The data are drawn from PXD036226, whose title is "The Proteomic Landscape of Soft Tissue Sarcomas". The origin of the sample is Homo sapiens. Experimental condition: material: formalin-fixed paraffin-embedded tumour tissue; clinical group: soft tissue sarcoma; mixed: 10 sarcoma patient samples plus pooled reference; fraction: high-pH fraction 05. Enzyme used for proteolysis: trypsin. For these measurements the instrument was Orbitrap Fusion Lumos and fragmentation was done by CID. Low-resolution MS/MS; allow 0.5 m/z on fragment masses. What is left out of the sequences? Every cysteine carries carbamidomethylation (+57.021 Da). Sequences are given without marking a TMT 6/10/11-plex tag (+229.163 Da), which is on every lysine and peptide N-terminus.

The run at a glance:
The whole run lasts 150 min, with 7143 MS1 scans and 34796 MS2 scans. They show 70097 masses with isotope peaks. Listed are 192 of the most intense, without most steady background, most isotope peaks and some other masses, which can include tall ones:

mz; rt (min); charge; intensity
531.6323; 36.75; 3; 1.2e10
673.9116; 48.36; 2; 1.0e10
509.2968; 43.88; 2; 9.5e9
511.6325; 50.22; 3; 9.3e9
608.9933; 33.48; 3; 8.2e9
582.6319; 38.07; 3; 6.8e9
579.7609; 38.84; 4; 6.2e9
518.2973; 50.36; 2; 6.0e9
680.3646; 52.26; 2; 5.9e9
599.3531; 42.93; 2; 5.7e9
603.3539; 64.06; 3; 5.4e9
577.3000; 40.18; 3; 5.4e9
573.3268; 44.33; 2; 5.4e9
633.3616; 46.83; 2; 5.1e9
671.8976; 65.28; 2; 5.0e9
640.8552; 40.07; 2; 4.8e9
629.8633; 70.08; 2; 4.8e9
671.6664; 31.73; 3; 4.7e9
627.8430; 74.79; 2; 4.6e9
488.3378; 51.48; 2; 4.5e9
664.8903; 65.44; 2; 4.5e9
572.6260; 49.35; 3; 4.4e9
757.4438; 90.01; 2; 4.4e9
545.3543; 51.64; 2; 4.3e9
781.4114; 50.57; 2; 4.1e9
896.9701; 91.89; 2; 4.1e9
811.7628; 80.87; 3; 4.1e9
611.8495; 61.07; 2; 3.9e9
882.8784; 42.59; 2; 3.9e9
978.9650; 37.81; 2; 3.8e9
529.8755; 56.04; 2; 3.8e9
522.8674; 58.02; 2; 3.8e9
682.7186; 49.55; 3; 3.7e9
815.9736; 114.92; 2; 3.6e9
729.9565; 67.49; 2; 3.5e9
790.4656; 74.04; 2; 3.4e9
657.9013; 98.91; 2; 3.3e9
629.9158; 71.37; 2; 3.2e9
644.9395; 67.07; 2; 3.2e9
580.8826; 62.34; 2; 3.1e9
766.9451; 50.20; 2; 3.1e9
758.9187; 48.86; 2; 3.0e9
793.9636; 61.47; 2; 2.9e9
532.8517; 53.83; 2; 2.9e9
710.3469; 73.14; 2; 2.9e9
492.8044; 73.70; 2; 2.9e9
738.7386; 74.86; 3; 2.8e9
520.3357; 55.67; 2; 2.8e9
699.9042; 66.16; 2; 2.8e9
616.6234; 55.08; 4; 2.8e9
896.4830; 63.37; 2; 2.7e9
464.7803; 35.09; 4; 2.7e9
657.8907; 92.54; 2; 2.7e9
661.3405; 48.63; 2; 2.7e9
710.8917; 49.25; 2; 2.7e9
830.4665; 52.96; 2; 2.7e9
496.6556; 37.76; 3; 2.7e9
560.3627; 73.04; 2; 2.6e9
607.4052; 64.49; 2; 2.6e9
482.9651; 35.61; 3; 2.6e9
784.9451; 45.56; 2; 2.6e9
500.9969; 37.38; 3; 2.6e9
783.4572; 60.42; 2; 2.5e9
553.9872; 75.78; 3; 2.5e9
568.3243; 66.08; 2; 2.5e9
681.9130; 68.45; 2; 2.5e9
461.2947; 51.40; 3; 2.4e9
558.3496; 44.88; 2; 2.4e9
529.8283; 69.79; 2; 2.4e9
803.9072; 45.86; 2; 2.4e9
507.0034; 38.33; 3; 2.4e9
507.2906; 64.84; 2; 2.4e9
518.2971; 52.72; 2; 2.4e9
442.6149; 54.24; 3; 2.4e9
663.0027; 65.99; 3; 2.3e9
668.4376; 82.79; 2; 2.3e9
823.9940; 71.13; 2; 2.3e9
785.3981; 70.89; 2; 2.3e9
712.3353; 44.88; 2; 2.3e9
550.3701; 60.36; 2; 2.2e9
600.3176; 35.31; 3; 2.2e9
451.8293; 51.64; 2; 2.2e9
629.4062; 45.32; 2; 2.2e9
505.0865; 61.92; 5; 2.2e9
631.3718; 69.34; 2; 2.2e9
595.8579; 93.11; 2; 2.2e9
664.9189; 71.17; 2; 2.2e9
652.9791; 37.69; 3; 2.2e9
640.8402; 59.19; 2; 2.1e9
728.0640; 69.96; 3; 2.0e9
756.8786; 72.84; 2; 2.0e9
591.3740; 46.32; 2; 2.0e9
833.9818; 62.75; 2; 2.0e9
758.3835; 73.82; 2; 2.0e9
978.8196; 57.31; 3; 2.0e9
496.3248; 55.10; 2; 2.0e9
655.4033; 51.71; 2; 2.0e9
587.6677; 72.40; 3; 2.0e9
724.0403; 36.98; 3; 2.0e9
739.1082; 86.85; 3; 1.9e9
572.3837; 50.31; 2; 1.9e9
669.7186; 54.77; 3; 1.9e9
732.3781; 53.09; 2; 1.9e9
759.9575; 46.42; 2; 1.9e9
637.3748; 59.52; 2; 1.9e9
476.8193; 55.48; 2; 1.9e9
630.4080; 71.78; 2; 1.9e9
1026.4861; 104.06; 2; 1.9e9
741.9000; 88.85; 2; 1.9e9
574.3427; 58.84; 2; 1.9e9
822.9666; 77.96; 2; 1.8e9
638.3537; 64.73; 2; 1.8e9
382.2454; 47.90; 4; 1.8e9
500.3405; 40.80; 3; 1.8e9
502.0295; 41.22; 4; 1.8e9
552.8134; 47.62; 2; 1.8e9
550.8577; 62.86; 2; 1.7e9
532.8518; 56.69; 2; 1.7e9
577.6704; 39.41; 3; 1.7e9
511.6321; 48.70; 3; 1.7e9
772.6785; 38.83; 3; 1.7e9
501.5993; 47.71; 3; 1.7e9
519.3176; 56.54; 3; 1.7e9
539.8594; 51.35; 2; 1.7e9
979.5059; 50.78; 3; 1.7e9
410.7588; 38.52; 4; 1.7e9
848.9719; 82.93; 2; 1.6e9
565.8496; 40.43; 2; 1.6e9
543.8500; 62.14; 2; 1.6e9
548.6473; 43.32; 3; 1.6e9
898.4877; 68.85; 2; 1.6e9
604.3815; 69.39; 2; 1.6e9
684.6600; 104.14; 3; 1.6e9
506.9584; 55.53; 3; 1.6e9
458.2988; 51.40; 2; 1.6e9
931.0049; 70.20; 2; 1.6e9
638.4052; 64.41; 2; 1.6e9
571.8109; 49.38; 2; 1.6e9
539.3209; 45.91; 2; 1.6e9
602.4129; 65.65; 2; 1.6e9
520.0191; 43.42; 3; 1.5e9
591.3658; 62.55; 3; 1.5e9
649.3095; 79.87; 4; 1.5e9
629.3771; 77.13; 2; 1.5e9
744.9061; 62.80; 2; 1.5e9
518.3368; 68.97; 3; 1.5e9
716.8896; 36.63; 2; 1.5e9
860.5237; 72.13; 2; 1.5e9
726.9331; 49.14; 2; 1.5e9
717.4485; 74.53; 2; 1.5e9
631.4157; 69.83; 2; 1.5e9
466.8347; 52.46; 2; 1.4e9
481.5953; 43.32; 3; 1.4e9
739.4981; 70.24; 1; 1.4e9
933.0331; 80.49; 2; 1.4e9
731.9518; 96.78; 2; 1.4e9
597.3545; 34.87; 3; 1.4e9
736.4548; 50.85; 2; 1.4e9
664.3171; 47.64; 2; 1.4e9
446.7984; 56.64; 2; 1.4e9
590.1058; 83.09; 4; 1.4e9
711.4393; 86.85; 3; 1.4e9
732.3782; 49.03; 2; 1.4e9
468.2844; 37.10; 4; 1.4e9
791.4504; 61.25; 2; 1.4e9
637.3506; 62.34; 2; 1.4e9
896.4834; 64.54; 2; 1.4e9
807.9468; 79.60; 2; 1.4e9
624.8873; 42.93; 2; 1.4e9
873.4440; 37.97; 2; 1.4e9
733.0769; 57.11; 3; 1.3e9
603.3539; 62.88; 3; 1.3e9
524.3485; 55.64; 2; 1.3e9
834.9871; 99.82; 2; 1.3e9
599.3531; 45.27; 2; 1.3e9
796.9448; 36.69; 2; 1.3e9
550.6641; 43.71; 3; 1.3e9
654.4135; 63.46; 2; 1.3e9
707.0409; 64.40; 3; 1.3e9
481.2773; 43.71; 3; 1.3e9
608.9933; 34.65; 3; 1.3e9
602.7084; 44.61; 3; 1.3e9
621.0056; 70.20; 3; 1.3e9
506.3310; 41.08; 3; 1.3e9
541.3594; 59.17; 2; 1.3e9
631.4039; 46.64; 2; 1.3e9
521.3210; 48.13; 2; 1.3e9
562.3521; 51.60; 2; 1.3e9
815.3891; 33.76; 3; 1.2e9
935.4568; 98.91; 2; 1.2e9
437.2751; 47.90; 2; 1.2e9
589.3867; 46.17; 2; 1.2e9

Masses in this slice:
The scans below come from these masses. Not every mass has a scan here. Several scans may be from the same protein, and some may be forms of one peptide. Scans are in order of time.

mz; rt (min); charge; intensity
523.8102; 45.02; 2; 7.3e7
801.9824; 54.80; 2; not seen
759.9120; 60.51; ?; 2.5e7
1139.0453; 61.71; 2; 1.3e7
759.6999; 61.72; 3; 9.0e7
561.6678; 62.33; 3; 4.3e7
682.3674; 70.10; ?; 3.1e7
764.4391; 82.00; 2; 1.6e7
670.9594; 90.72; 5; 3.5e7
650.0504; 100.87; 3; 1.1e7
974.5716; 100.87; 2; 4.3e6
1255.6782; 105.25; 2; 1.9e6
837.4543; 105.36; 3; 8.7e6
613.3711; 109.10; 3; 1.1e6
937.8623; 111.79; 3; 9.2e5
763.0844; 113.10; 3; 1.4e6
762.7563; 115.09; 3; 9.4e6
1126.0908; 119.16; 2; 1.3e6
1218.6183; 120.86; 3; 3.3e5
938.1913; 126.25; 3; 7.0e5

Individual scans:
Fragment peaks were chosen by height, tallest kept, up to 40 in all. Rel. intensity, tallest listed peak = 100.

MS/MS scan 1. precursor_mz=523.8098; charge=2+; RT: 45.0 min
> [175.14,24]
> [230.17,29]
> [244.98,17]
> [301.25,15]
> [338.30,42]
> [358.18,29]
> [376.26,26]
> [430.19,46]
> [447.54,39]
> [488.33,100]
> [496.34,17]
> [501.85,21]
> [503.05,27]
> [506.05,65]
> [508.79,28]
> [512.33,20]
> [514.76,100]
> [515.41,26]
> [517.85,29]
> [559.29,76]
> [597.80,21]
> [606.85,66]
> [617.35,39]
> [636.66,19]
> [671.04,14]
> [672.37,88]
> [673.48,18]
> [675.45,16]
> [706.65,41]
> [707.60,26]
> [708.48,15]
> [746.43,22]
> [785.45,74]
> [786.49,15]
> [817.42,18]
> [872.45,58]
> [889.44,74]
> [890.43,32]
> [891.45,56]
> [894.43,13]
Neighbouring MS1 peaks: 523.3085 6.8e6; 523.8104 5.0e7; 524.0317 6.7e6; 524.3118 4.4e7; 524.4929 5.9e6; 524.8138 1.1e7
Candidate sequences: {"AEEILSR": 0.95}
Protein: Cholinesterase (BCHE, P06276) (or a close relative)
Marked peaks: y1 at 175.14, b1 at 301.25, y3-NH3 at 358.18, b2 at 430.19, y4 at 488.33, prec-H2O++ at 514.76, b3 at 559.29, y5 at 617.35, b4 at 672.37, b4 13C at 673.48, y6 at 746.43, b5 at 785.45, b5 13C at 786.49, b6 at 872.45

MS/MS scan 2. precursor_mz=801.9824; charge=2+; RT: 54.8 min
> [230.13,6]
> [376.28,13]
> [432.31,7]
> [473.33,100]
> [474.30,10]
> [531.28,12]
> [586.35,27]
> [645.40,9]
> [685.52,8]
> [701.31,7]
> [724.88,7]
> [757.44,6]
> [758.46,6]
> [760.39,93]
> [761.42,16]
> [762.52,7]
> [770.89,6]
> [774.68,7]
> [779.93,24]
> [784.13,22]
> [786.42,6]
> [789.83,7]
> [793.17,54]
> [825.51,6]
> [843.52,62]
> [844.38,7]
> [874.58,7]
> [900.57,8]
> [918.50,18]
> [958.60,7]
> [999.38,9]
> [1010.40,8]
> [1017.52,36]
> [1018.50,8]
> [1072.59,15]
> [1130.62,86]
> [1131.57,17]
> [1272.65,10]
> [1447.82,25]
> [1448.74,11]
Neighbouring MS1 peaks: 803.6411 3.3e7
Candidate sequences: {"TTVNN(deam)GTVLPK": 0.99}
Protein: Echinoderm microtubule-associated protein-like 1 (EML1, O00423)
Marked peaks: y1 at 376.28, b2 at 432.31, y2 at 473.33, y2 13C at 474.30, b3 at 531.28, y3 at 586.35, b4 at 645.40, y4 at 685.52, b5 at 760.39, b5 13C at 761.42, y5 at 786.42, prec-H2O++ at 793.17, y6-H2O at 825.51, y6 at 843.52, y6 13C at 844.38, b7-H2O at 900.57, b7 at 918.50, y7 at 958.60, b8-H2O at 999.38, b8 at 1017.52, b8 13C at 1018.50, y8 at 1072.59, b9 at 1130.62, b9 13C at 1131.57, y10 at 1272.65

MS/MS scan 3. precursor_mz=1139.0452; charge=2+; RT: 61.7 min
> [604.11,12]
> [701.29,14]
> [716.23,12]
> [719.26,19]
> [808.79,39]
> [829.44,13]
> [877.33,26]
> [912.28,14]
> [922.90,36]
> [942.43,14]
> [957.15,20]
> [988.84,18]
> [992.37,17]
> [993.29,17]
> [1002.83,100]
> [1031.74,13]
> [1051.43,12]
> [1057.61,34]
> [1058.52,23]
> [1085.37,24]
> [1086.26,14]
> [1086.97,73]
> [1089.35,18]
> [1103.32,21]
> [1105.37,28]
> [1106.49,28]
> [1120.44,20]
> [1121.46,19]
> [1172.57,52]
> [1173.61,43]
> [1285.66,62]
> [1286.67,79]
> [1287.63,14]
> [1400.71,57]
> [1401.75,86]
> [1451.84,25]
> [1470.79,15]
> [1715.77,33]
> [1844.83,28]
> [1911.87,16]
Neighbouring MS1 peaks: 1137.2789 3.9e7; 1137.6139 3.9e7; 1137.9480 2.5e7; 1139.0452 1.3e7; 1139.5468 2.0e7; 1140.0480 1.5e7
Candidate sequences: {"HPHDIIDDIN(deam)SGAVECPAS": 0.98}
Protein: Large ribosomal subunit protein uL11 (RPL12, P30050)
Marked peaks: b4 or y7-NH3 at 716.23, b5 at 829.44, y9 at 877.33, b15++ at 922.90, b6 at 942.43, y10 at 992.37, b7 at 1057.61, b7 13C at 1058.52, b18++ at 1086.97, y11 at 1105.37, b8 at 1172.57, b8 13C at 1173.61, b9 at 1285.66, b10 at 1400.71, b11-NH3 at 1470.79

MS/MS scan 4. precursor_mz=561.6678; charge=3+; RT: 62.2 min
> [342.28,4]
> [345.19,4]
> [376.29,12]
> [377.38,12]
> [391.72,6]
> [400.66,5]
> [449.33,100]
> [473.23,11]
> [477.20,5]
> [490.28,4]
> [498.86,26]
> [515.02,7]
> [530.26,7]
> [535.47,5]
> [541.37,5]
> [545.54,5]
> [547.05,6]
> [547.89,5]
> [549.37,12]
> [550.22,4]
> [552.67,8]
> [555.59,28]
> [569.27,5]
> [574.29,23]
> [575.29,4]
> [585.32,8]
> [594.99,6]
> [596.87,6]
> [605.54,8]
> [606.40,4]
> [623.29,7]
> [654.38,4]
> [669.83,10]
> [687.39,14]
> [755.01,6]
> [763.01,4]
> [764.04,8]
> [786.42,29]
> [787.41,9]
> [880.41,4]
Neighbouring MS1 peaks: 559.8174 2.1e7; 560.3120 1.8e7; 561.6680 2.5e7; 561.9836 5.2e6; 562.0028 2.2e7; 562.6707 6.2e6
Candidate sequences: {"REAPVDVLTQIGR": 0.99}
Protein: Voltage-gated monoatomic cation channel TMEM109 (TMEM109, Q9BVC6)
Marked peaks: y3 at 345.19, b5++ at 391.72, b6++ at 449.33, y4 at 473.23, b7++ at 498.86, y10++ at 549.37, b3-NH3 at 569.27, y5 at 574.29, y5 13C at 575.29, y11++ at 585.32, b10++ at 669.83, y6 at 687.39, b12++ at 755.01, y7 at 786.42, y7 13C at 787.41, b6-NH3 at 880.41

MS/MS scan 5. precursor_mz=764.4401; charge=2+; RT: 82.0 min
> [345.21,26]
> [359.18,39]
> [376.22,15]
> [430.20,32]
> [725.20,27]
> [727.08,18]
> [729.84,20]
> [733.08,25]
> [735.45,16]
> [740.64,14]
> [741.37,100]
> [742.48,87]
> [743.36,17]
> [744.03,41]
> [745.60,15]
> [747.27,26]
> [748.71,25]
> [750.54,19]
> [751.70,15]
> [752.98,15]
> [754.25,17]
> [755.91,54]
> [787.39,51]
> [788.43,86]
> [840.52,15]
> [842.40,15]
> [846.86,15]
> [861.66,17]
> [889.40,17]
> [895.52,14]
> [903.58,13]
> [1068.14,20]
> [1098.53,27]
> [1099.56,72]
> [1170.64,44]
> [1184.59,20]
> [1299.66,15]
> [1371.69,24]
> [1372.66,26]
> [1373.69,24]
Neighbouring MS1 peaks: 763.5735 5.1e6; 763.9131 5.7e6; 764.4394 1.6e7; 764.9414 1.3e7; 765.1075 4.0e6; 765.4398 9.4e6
Candidate sequences: {"EAPVDVLTQ(deam)IGR": 0.50}
Protein: Voltage-gated monoatomic cation channel TMEM109 (TMEM109, Q9BVC6), if the peptide is right
Marked peaks: y3 at 345.21, b1 at 359.18, b2 at 430.20, b5 at 741.37, y7 at 787.39, b6 at 840.52, y10 at 1098.53

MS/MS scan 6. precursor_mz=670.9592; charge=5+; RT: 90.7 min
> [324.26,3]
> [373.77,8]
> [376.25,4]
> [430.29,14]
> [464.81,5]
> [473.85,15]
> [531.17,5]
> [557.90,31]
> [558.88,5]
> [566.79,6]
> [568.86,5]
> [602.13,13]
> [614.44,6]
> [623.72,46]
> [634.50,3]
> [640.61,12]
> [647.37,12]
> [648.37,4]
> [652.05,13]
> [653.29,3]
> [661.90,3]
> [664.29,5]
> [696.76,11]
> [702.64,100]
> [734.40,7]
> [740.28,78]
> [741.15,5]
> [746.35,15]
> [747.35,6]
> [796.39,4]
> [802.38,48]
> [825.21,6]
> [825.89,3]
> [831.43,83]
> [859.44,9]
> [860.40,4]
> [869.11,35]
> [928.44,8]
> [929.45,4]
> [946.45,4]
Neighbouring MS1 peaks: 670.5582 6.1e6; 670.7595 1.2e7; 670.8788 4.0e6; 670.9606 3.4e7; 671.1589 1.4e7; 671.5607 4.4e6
Candidate sequences: unidentified

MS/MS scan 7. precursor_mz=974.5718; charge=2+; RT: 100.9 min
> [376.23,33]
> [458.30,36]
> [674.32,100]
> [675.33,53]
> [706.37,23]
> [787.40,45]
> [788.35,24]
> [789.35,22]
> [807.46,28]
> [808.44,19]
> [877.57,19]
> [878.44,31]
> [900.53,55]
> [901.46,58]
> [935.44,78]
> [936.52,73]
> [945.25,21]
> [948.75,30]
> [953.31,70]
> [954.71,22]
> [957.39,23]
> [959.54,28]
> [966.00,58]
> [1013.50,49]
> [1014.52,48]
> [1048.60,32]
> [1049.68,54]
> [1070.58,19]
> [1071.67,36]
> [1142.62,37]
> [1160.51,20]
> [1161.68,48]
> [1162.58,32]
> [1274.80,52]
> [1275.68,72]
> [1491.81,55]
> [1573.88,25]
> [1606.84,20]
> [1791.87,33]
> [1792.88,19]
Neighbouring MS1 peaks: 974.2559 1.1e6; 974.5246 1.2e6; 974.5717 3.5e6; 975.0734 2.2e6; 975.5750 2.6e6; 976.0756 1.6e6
Candidate sequences: {"LDTDILLGATCGLK": 0.99}
Protein: Glycerol-3-phosphate phosphatase (PGP, A6NDG6)
Marked peaks: y1 at 376.23, b2 at 458.30, b4 at 674.32, b4 13C at 675.33, y4 at 706.37, b5 at 787.40, b5 13C at 788.35, y5 at 807.46, y5 13C at 808.44, y6 at 878.44, b6 at 900.53, y7 at 935.44, prec-H2O++ at 966.00, b7 at 1013.50, y8 at 1048.60, b8 at 1070.58, y9 at 1161.68, y9 13C at 1162.58, y10 at 1274.80

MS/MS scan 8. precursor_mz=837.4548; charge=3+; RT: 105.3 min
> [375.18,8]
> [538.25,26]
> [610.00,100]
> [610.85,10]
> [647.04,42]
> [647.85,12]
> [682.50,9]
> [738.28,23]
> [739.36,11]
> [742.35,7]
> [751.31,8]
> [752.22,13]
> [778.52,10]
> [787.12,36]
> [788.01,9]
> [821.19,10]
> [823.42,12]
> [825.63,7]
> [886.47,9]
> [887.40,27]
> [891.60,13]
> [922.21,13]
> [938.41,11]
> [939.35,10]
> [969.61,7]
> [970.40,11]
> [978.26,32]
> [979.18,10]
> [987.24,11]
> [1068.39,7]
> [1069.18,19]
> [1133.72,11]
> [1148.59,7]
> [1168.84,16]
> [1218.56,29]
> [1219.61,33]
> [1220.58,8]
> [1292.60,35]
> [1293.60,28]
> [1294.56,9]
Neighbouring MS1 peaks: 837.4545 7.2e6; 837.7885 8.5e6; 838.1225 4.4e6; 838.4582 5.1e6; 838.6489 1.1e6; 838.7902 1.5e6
Candidate sequences: {"AILQSGSFNAPWAVTSLYEAR": 0.90}
Protein: Cholinesterase (BCHE, P06276)
Marked peaks: y3 at 375.18, y4 at 538.25, b10++ at 610.00, y11++ at 647.04, y12++ at 682.50, y6 at 738.28, b5 at 742.35, b12++ at 751.31, b13++ at 787.12, b7 at 886.47, b15++ at 887.40, y8 at 938.41, b17-H2O++ at 978.26, b17++ at 987.24, b18++ at 1068.39, b20++ at 1168.84, b10 at 1218.56, y11 at 1292.60, y11 13C at 1293.60

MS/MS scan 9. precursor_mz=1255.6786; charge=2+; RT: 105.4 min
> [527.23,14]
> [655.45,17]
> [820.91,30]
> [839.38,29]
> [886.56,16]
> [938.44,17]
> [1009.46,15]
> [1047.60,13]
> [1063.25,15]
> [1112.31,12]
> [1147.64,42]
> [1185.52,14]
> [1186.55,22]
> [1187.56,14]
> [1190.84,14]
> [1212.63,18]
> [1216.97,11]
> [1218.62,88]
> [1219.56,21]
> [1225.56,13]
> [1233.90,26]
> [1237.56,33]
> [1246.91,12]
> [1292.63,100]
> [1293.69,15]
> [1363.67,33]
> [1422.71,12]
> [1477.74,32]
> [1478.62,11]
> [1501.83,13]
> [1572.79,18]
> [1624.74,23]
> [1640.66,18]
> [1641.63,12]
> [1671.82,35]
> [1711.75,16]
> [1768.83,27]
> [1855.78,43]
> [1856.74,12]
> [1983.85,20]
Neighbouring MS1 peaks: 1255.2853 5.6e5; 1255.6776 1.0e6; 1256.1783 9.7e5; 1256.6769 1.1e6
The same neutral mass as scan 8, at another charge and at about the same time. Recurring here: scan 8's b7, b10, y8 and y11.
Candidate sequences: {"AILQSGSFNAPWAVTSLYEAR": 0.99}
Protein: Cholinesterase (BCHE, P06276)
Marked peaks: b3 at 527.23, b4 at 655.45, y7 at 839.38, b7 at 886.56, y8 at 938.44, y9 at 1009.46, b9 at 1147.64, b10 at 1218.62, b10 13C at 1219.56, prec-H2O++ at 1246.91, y11 at 1292.63, y11 13C at 1293.69, y12 at 1363.67, y13 at 1477.74, y13 13C at 1478.62, b12 at 1501.83, b13 at 1572.79, y14 at 1624.74, b14 at 1671.82, y15 at 1711.75, y16 at 1768.83, y17 at 1855.78, y17 13C at 1856.74, y18 at 1983.85

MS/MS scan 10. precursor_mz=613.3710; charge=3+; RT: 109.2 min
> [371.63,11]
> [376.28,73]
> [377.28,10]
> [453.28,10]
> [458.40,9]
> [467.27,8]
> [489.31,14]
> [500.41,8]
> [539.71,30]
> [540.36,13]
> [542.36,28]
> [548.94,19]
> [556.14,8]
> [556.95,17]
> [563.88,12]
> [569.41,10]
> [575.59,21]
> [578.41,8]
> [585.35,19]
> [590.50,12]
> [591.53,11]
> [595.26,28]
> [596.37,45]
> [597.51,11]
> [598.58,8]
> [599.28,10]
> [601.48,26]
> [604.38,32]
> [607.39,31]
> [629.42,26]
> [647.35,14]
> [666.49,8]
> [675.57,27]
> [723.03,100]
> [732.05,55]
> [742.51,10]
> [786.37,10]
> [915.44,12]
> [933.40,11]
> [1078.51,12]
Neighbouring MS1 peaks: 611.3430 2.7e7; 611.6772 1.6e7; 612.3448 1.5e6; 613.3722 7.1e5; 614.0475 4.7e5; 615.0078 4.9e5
Candidate sequences: {"WTDGLLYLGTIK": 0.99}
Protein: PHD finger protein 1 (PHF1, O43189)
Marked peaks: y1 at 376.28, y1 13C at 377.28, y6-H2O++ at 453.28, b6++ at 458.40, y2 at 489.31, b7++ at 539.71, y8++ at 575.59, y3 at 590.50, b8++ at 596.37, y9++ or a3 at 604.38, prec-H2O+++ at 607.39, y4 at 647.35, b10-H2O++ at 666.49, b10++ at 675.57, b11-H2O++ at 723.03, b11++ at 732.05, b6 at 915.44, b7 at 1078.51

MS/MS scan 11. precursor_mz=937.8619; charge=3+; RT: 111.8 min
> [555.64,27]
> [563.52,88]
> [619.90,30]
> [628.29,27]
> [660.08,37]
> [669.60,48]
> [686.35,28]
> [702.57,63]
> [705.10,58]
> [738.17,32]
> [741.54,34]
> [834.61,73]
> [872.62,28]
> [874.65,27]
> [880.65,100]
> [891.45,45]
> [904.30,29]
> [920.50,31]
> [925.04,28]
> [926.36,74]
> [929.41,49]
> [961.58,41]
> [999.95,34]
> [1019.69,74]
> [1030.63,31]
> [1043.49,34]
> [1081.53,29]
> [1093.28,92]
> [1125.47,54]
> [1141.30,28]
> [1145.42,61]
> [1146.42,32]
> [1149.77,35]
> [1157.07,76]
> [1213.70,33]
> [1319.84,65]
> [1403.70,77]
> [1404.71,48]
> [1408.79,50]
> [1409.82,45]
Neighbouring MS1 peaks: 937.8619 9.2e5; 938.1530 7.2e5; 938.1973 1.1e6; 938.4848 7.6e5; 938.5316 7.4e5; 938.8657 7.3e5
Candidate sequences: {"INNVIDNLIVAPGTFEVQIEEVR": 0.60}
Protein: Interleukin enhancer-binding factor 2 (ILF2, Q12905), if the peptide is right
Marked peaks: y5-NH3 at 628.29, y12++ at 702.57, b11++ at 705.10, y13++ at 738.17, y7 at 872.62, b16-H2O++ at 961.58, b8 at 1125.47, y12 at 1403.70, y12 13C at 1404.71, b11 at 1408.79, b11 13C at 1409.82

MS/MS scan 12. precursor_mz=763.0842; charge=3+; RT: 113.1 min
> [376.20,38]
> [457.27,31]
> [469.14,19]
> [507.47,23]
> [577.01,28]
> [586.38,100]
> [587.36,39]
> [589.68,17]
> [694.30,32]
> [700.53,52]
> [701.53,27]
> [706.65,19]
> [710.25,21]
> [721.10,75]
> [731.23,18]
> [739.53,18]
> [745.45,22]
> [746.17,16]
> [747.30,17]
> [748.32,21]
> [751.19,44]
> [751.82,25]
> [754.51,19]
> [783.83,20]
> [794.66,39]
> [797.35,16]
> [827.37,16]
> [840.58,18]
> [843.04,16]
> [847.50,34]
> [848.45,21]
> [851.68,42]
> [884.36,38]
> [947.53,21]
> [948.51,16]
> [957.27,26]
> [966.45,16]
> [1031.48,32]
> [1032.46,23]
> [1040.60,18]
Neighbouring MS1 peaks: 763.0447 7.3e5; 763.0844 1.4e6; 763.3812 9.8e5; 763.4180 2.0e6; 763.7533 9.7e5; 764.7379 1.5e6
Candidate sequences: {"QVPNESFFN(deam)FFNPLK": 0.90}
Protein: Nucleosome assembly protein 1-like 4 (NAP1L4, Q99733)
Marked peaks: y1 at 376.20, b2 at 457.27, b7-H2O++ at 507.47, y3 at 586.38, y3 13C at 587.36, b8++ at 589.68, y4 at 700.53, y4 13C at 701.53, b10++ at 721.10, y10++ at 746.17, b11++ at 794.66, b5 at 797.35, y5 at 847.50, y5 13C at 848.45, b12++ at 851.68, b6 at 884.36, b14-H2O++ at 947.53, b7 at 1031.48, b7 13C at 1032.46

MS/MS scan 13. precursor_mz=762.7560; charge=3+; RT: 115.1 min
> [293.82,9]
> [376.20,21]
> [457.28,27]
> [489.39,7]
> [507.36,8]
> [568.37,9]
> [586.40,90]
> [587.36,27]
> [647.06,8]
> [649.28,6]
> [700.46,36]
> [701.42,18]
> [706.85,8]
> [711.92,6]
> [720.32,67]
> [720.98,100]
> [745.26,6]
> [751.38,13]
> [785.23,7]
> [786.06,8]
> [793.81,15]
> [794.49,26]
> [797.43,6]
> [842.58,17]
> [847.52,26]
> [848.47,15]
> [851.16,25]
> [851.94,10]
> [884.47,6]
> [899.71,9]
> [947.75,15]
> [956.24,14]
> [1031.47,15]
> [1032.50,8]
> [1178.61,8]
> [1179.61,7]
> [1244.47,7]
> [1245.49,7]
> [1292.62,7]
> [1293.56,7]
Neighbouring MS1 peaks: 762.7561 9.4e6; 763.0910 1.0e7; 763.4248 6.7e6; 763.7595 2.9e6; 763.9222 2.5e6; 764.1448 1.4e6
Relative to scan 12, the neutral mass is about 0.98 Da lighter. Shared peaks include that scan's b2, b5, b6, b7, y1, y3, y4 and y5.
Candidate sequences: {"QVPNESFFNFFNPLK": 0.99}
Protein: Nucleosome assembly protein 1-like 4 (NAP1L4, Q99733)
Marked peaks: y3++ at 293.82, y1 at 376.20, b2 at 457.28, y2 at 489.39, b7-H2O++ at 507.36, y3-H2O at 568.37, y3 at 586.40, y3 13C at 587.36, b9++ at 647.06, y4 at 700.46, y4 13C at 701.42, b10++ at 720.32, y10++ at 745.26, b11++ at 793.81, b5 at 797.43, y5 at 847.52, y5 13C at 848.47, b12++ at 851.16, b6 at 884.47, b13++ at 899.71, b14++ or y14-H2O++ at 956.24, b7 at 1031.47, b7 13C at 1032.50, b8 at 1178.61, b9 at 1292.62, b9 13C at 1293.56

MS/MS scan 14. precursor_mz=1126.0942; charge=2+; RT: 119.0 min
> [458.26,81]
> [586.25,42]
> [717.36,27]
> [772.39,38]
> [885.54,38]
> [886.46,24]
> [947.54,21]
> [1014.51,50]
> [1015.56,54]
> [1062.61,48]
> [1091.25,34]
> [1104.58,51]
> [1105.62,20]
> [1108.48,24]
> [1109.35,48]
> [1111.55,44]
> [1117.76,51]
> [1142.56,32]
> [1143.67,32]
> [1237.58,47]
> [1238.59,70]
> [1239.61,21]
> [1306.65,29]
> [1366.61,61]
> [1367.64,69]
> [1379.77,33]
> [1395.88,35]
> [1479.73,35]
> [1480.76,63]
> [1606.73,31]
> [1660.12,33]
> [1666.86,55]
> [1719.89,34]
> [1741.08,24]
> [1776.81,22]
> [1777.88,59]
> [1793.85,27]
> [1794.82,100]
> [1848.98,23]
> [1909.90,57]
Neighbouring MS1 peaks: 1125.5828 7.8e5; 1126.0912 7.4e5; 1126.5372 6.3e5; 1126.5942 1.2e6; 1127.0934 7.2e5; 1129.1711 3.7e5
Candidate sequences: {"IDQWLEQYTQAIETAGR": 0.90}
Protein: Lymphocyte-specific protein 1 (LSP1, P33241)
Marked peaks: b2 at 458.26, b3 at 586.25, y7 at 717.36, b4 at 772.39, b5 at 885.54, b5 13C at 886.46, b6 at 1014.51, y10 at 1109.35, b7 at 1142.56, y11 at 1237.58, y12 at 1366.61, y13 at 1479.73, y15-NH3 at 1776.81, y15 at 1793.85

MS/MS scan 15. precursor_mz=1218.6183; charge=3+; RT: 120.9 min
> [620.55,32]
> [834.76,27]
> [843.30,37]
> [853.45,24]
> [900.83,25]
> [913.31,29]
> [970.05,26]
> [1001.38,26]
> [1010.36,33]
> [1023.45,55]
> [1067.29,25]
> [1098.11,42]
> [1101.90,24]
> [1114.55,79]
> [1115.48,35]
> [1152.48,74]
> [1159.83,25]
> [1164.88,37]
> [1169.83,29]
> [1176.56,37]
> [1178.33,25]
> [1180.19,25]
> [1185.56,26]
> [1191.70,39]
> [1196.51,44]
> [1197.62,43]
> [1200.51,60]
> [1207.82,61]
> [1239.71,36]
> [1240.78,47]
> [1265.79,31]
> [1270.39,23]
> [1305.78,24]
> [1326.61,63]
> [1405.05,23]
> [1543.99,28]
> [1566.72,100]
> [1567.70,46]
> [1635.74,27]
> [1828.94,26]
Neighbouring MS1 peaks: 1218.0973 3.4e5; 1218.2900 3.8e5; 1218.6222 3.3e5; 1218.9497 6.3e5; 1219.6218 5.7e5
Candidate sequences: {"SPEEVTELVLDNCLCVN(deam)GEIEGLNDTFK": 0.85}
Protein: Acidic leucine-rich nuclear phosphoprotein 32 family member E (ANP32E, Q9BTT0)
Marked peaks: y5 at 853.45, y14++ at 913.31, y15++ at 970.05, b7 at 1001.38, y7 at 1023.45, b17++ at 1101.90, b8 at 1114.55, b8 13C at 1115.48, y8 at 1152.48, y18++ at 1164.88, a9 at 1185.56, y9 at 1265.79, y20++ at 1270.39, b10 at 1326.61, y12 at 1566.72, y12 13C at 1567.70, b14 at 1828.94

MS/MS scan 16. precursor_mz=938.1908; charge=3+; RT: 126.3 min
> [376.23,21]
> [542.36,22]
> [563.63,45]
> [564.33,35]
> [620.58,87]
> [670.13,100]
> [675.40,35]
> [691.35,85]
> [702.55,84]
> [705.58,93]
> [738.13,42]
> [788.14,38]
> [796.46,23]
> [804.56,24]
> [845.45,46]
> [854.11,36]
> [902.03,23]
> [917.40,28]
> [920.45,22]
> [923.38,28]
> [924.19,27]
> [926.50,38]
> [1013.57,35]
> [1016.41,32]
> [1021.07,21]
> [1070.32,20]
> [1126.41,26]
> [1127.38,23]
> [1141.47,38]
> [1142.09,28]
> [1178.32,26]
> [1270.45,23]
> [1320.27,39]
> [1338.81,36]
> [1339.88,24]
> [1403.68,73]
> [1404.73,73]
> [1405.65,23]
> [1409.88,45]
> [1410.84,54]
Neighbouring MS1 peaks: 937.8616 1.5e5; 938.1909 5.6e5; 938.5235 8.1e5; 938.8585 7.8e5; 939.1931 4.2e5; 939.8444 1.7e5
Candidate sequences: {"INNVIDN(deam)LIVAPGTFEVQIEEVR": 0.35, "IN(deam)NVIDNLIVAPGTFEVQIEEVR": 0.25, "INN(deam)VIDNLIVAPGTFEVQIEEVR": 0.25}
Protein: Interleukin enhancer-binding factor 2 (ILF2, Q12905)
Marked peaks, assuming the first: y12++ at 702.55, b11++ at 705.58, y13++ at 738.13, b7 at 1013.57, b19++ at 1141.47, b21++ at 1270.45, b10 at 1338.81, b10 13C at 1339.88, y12 at 1403.68, y12 13C at 1404.73, b11 at 1409.88

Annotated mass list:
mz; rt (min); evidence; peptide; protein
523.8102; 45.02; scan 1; AEEILSR; BCHE (or a close relative)
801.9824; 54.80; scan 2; TTVNN(deam)GTVLPK; EML1
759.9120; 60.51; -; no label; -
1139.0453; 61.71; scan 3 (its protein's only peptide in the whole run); HPHDIIDDIN(deam)SGAVECPAS; RPL12 (rests on one peptide)
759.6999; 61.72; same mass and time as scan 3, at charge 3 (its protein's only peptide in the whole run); HPHDIIDDIN(deam)SGAVECPAS; RPL12 (rests on one peptide)
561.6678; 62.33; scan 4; REAPVDVLTQIGR; TMEM109
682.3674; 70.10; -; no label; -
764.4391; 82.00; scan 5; EAPVDVLTQ(deam)IGR (uncertain); TMEM109, if the peptide is right
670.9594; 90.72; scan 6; no label; -
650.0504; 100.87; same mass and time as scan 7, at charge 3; LDTDILLGATCGLK; PGP
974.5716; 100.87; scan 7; LDTDILLGATCGLK; PGP
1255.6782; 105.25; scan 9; AILQSGSFNAPWAVTSLYEAR; BCHE
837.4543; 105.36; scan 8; AILQSGSFNAPWAVTSLYEAR; BCHE
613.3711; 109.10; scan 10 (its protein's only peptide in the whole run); WTDGLLYLGTIK; PHF1 (rests on one peptide)
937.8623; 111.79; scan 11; INNVIDNLIVAPGTFEVQIEEVR (uncertain); ILF2, if the peptide is right
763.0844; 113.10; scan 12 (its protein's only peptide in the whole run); QVPNESFFN(deam)FFNPLK; NAP1L4 (rests on one peptide)
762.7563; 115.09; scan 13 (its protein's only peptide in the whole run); QVPNESFFNFFNPLK; NAP1L4 (rests on one peptide)
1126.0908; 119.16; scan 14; IDQWLEQYTQAIETAGR; LSP1
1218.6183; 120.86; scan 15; SPEEVTELVLDNCLCVN(deam)GEIEGLNDTFK; ANP32E
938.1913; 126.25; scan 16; INNVIDN(deam)LIVAPGTFEVQIEEVR (site uncertain); ILF2

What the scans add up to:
- Scans 1, 8 and 9: 2 peptides of Cholinesterase (BCHE, P06276). These scans cover residues 248-268 and 487-493 of its 602 residues. 1 of the peptides could also come from a close relative.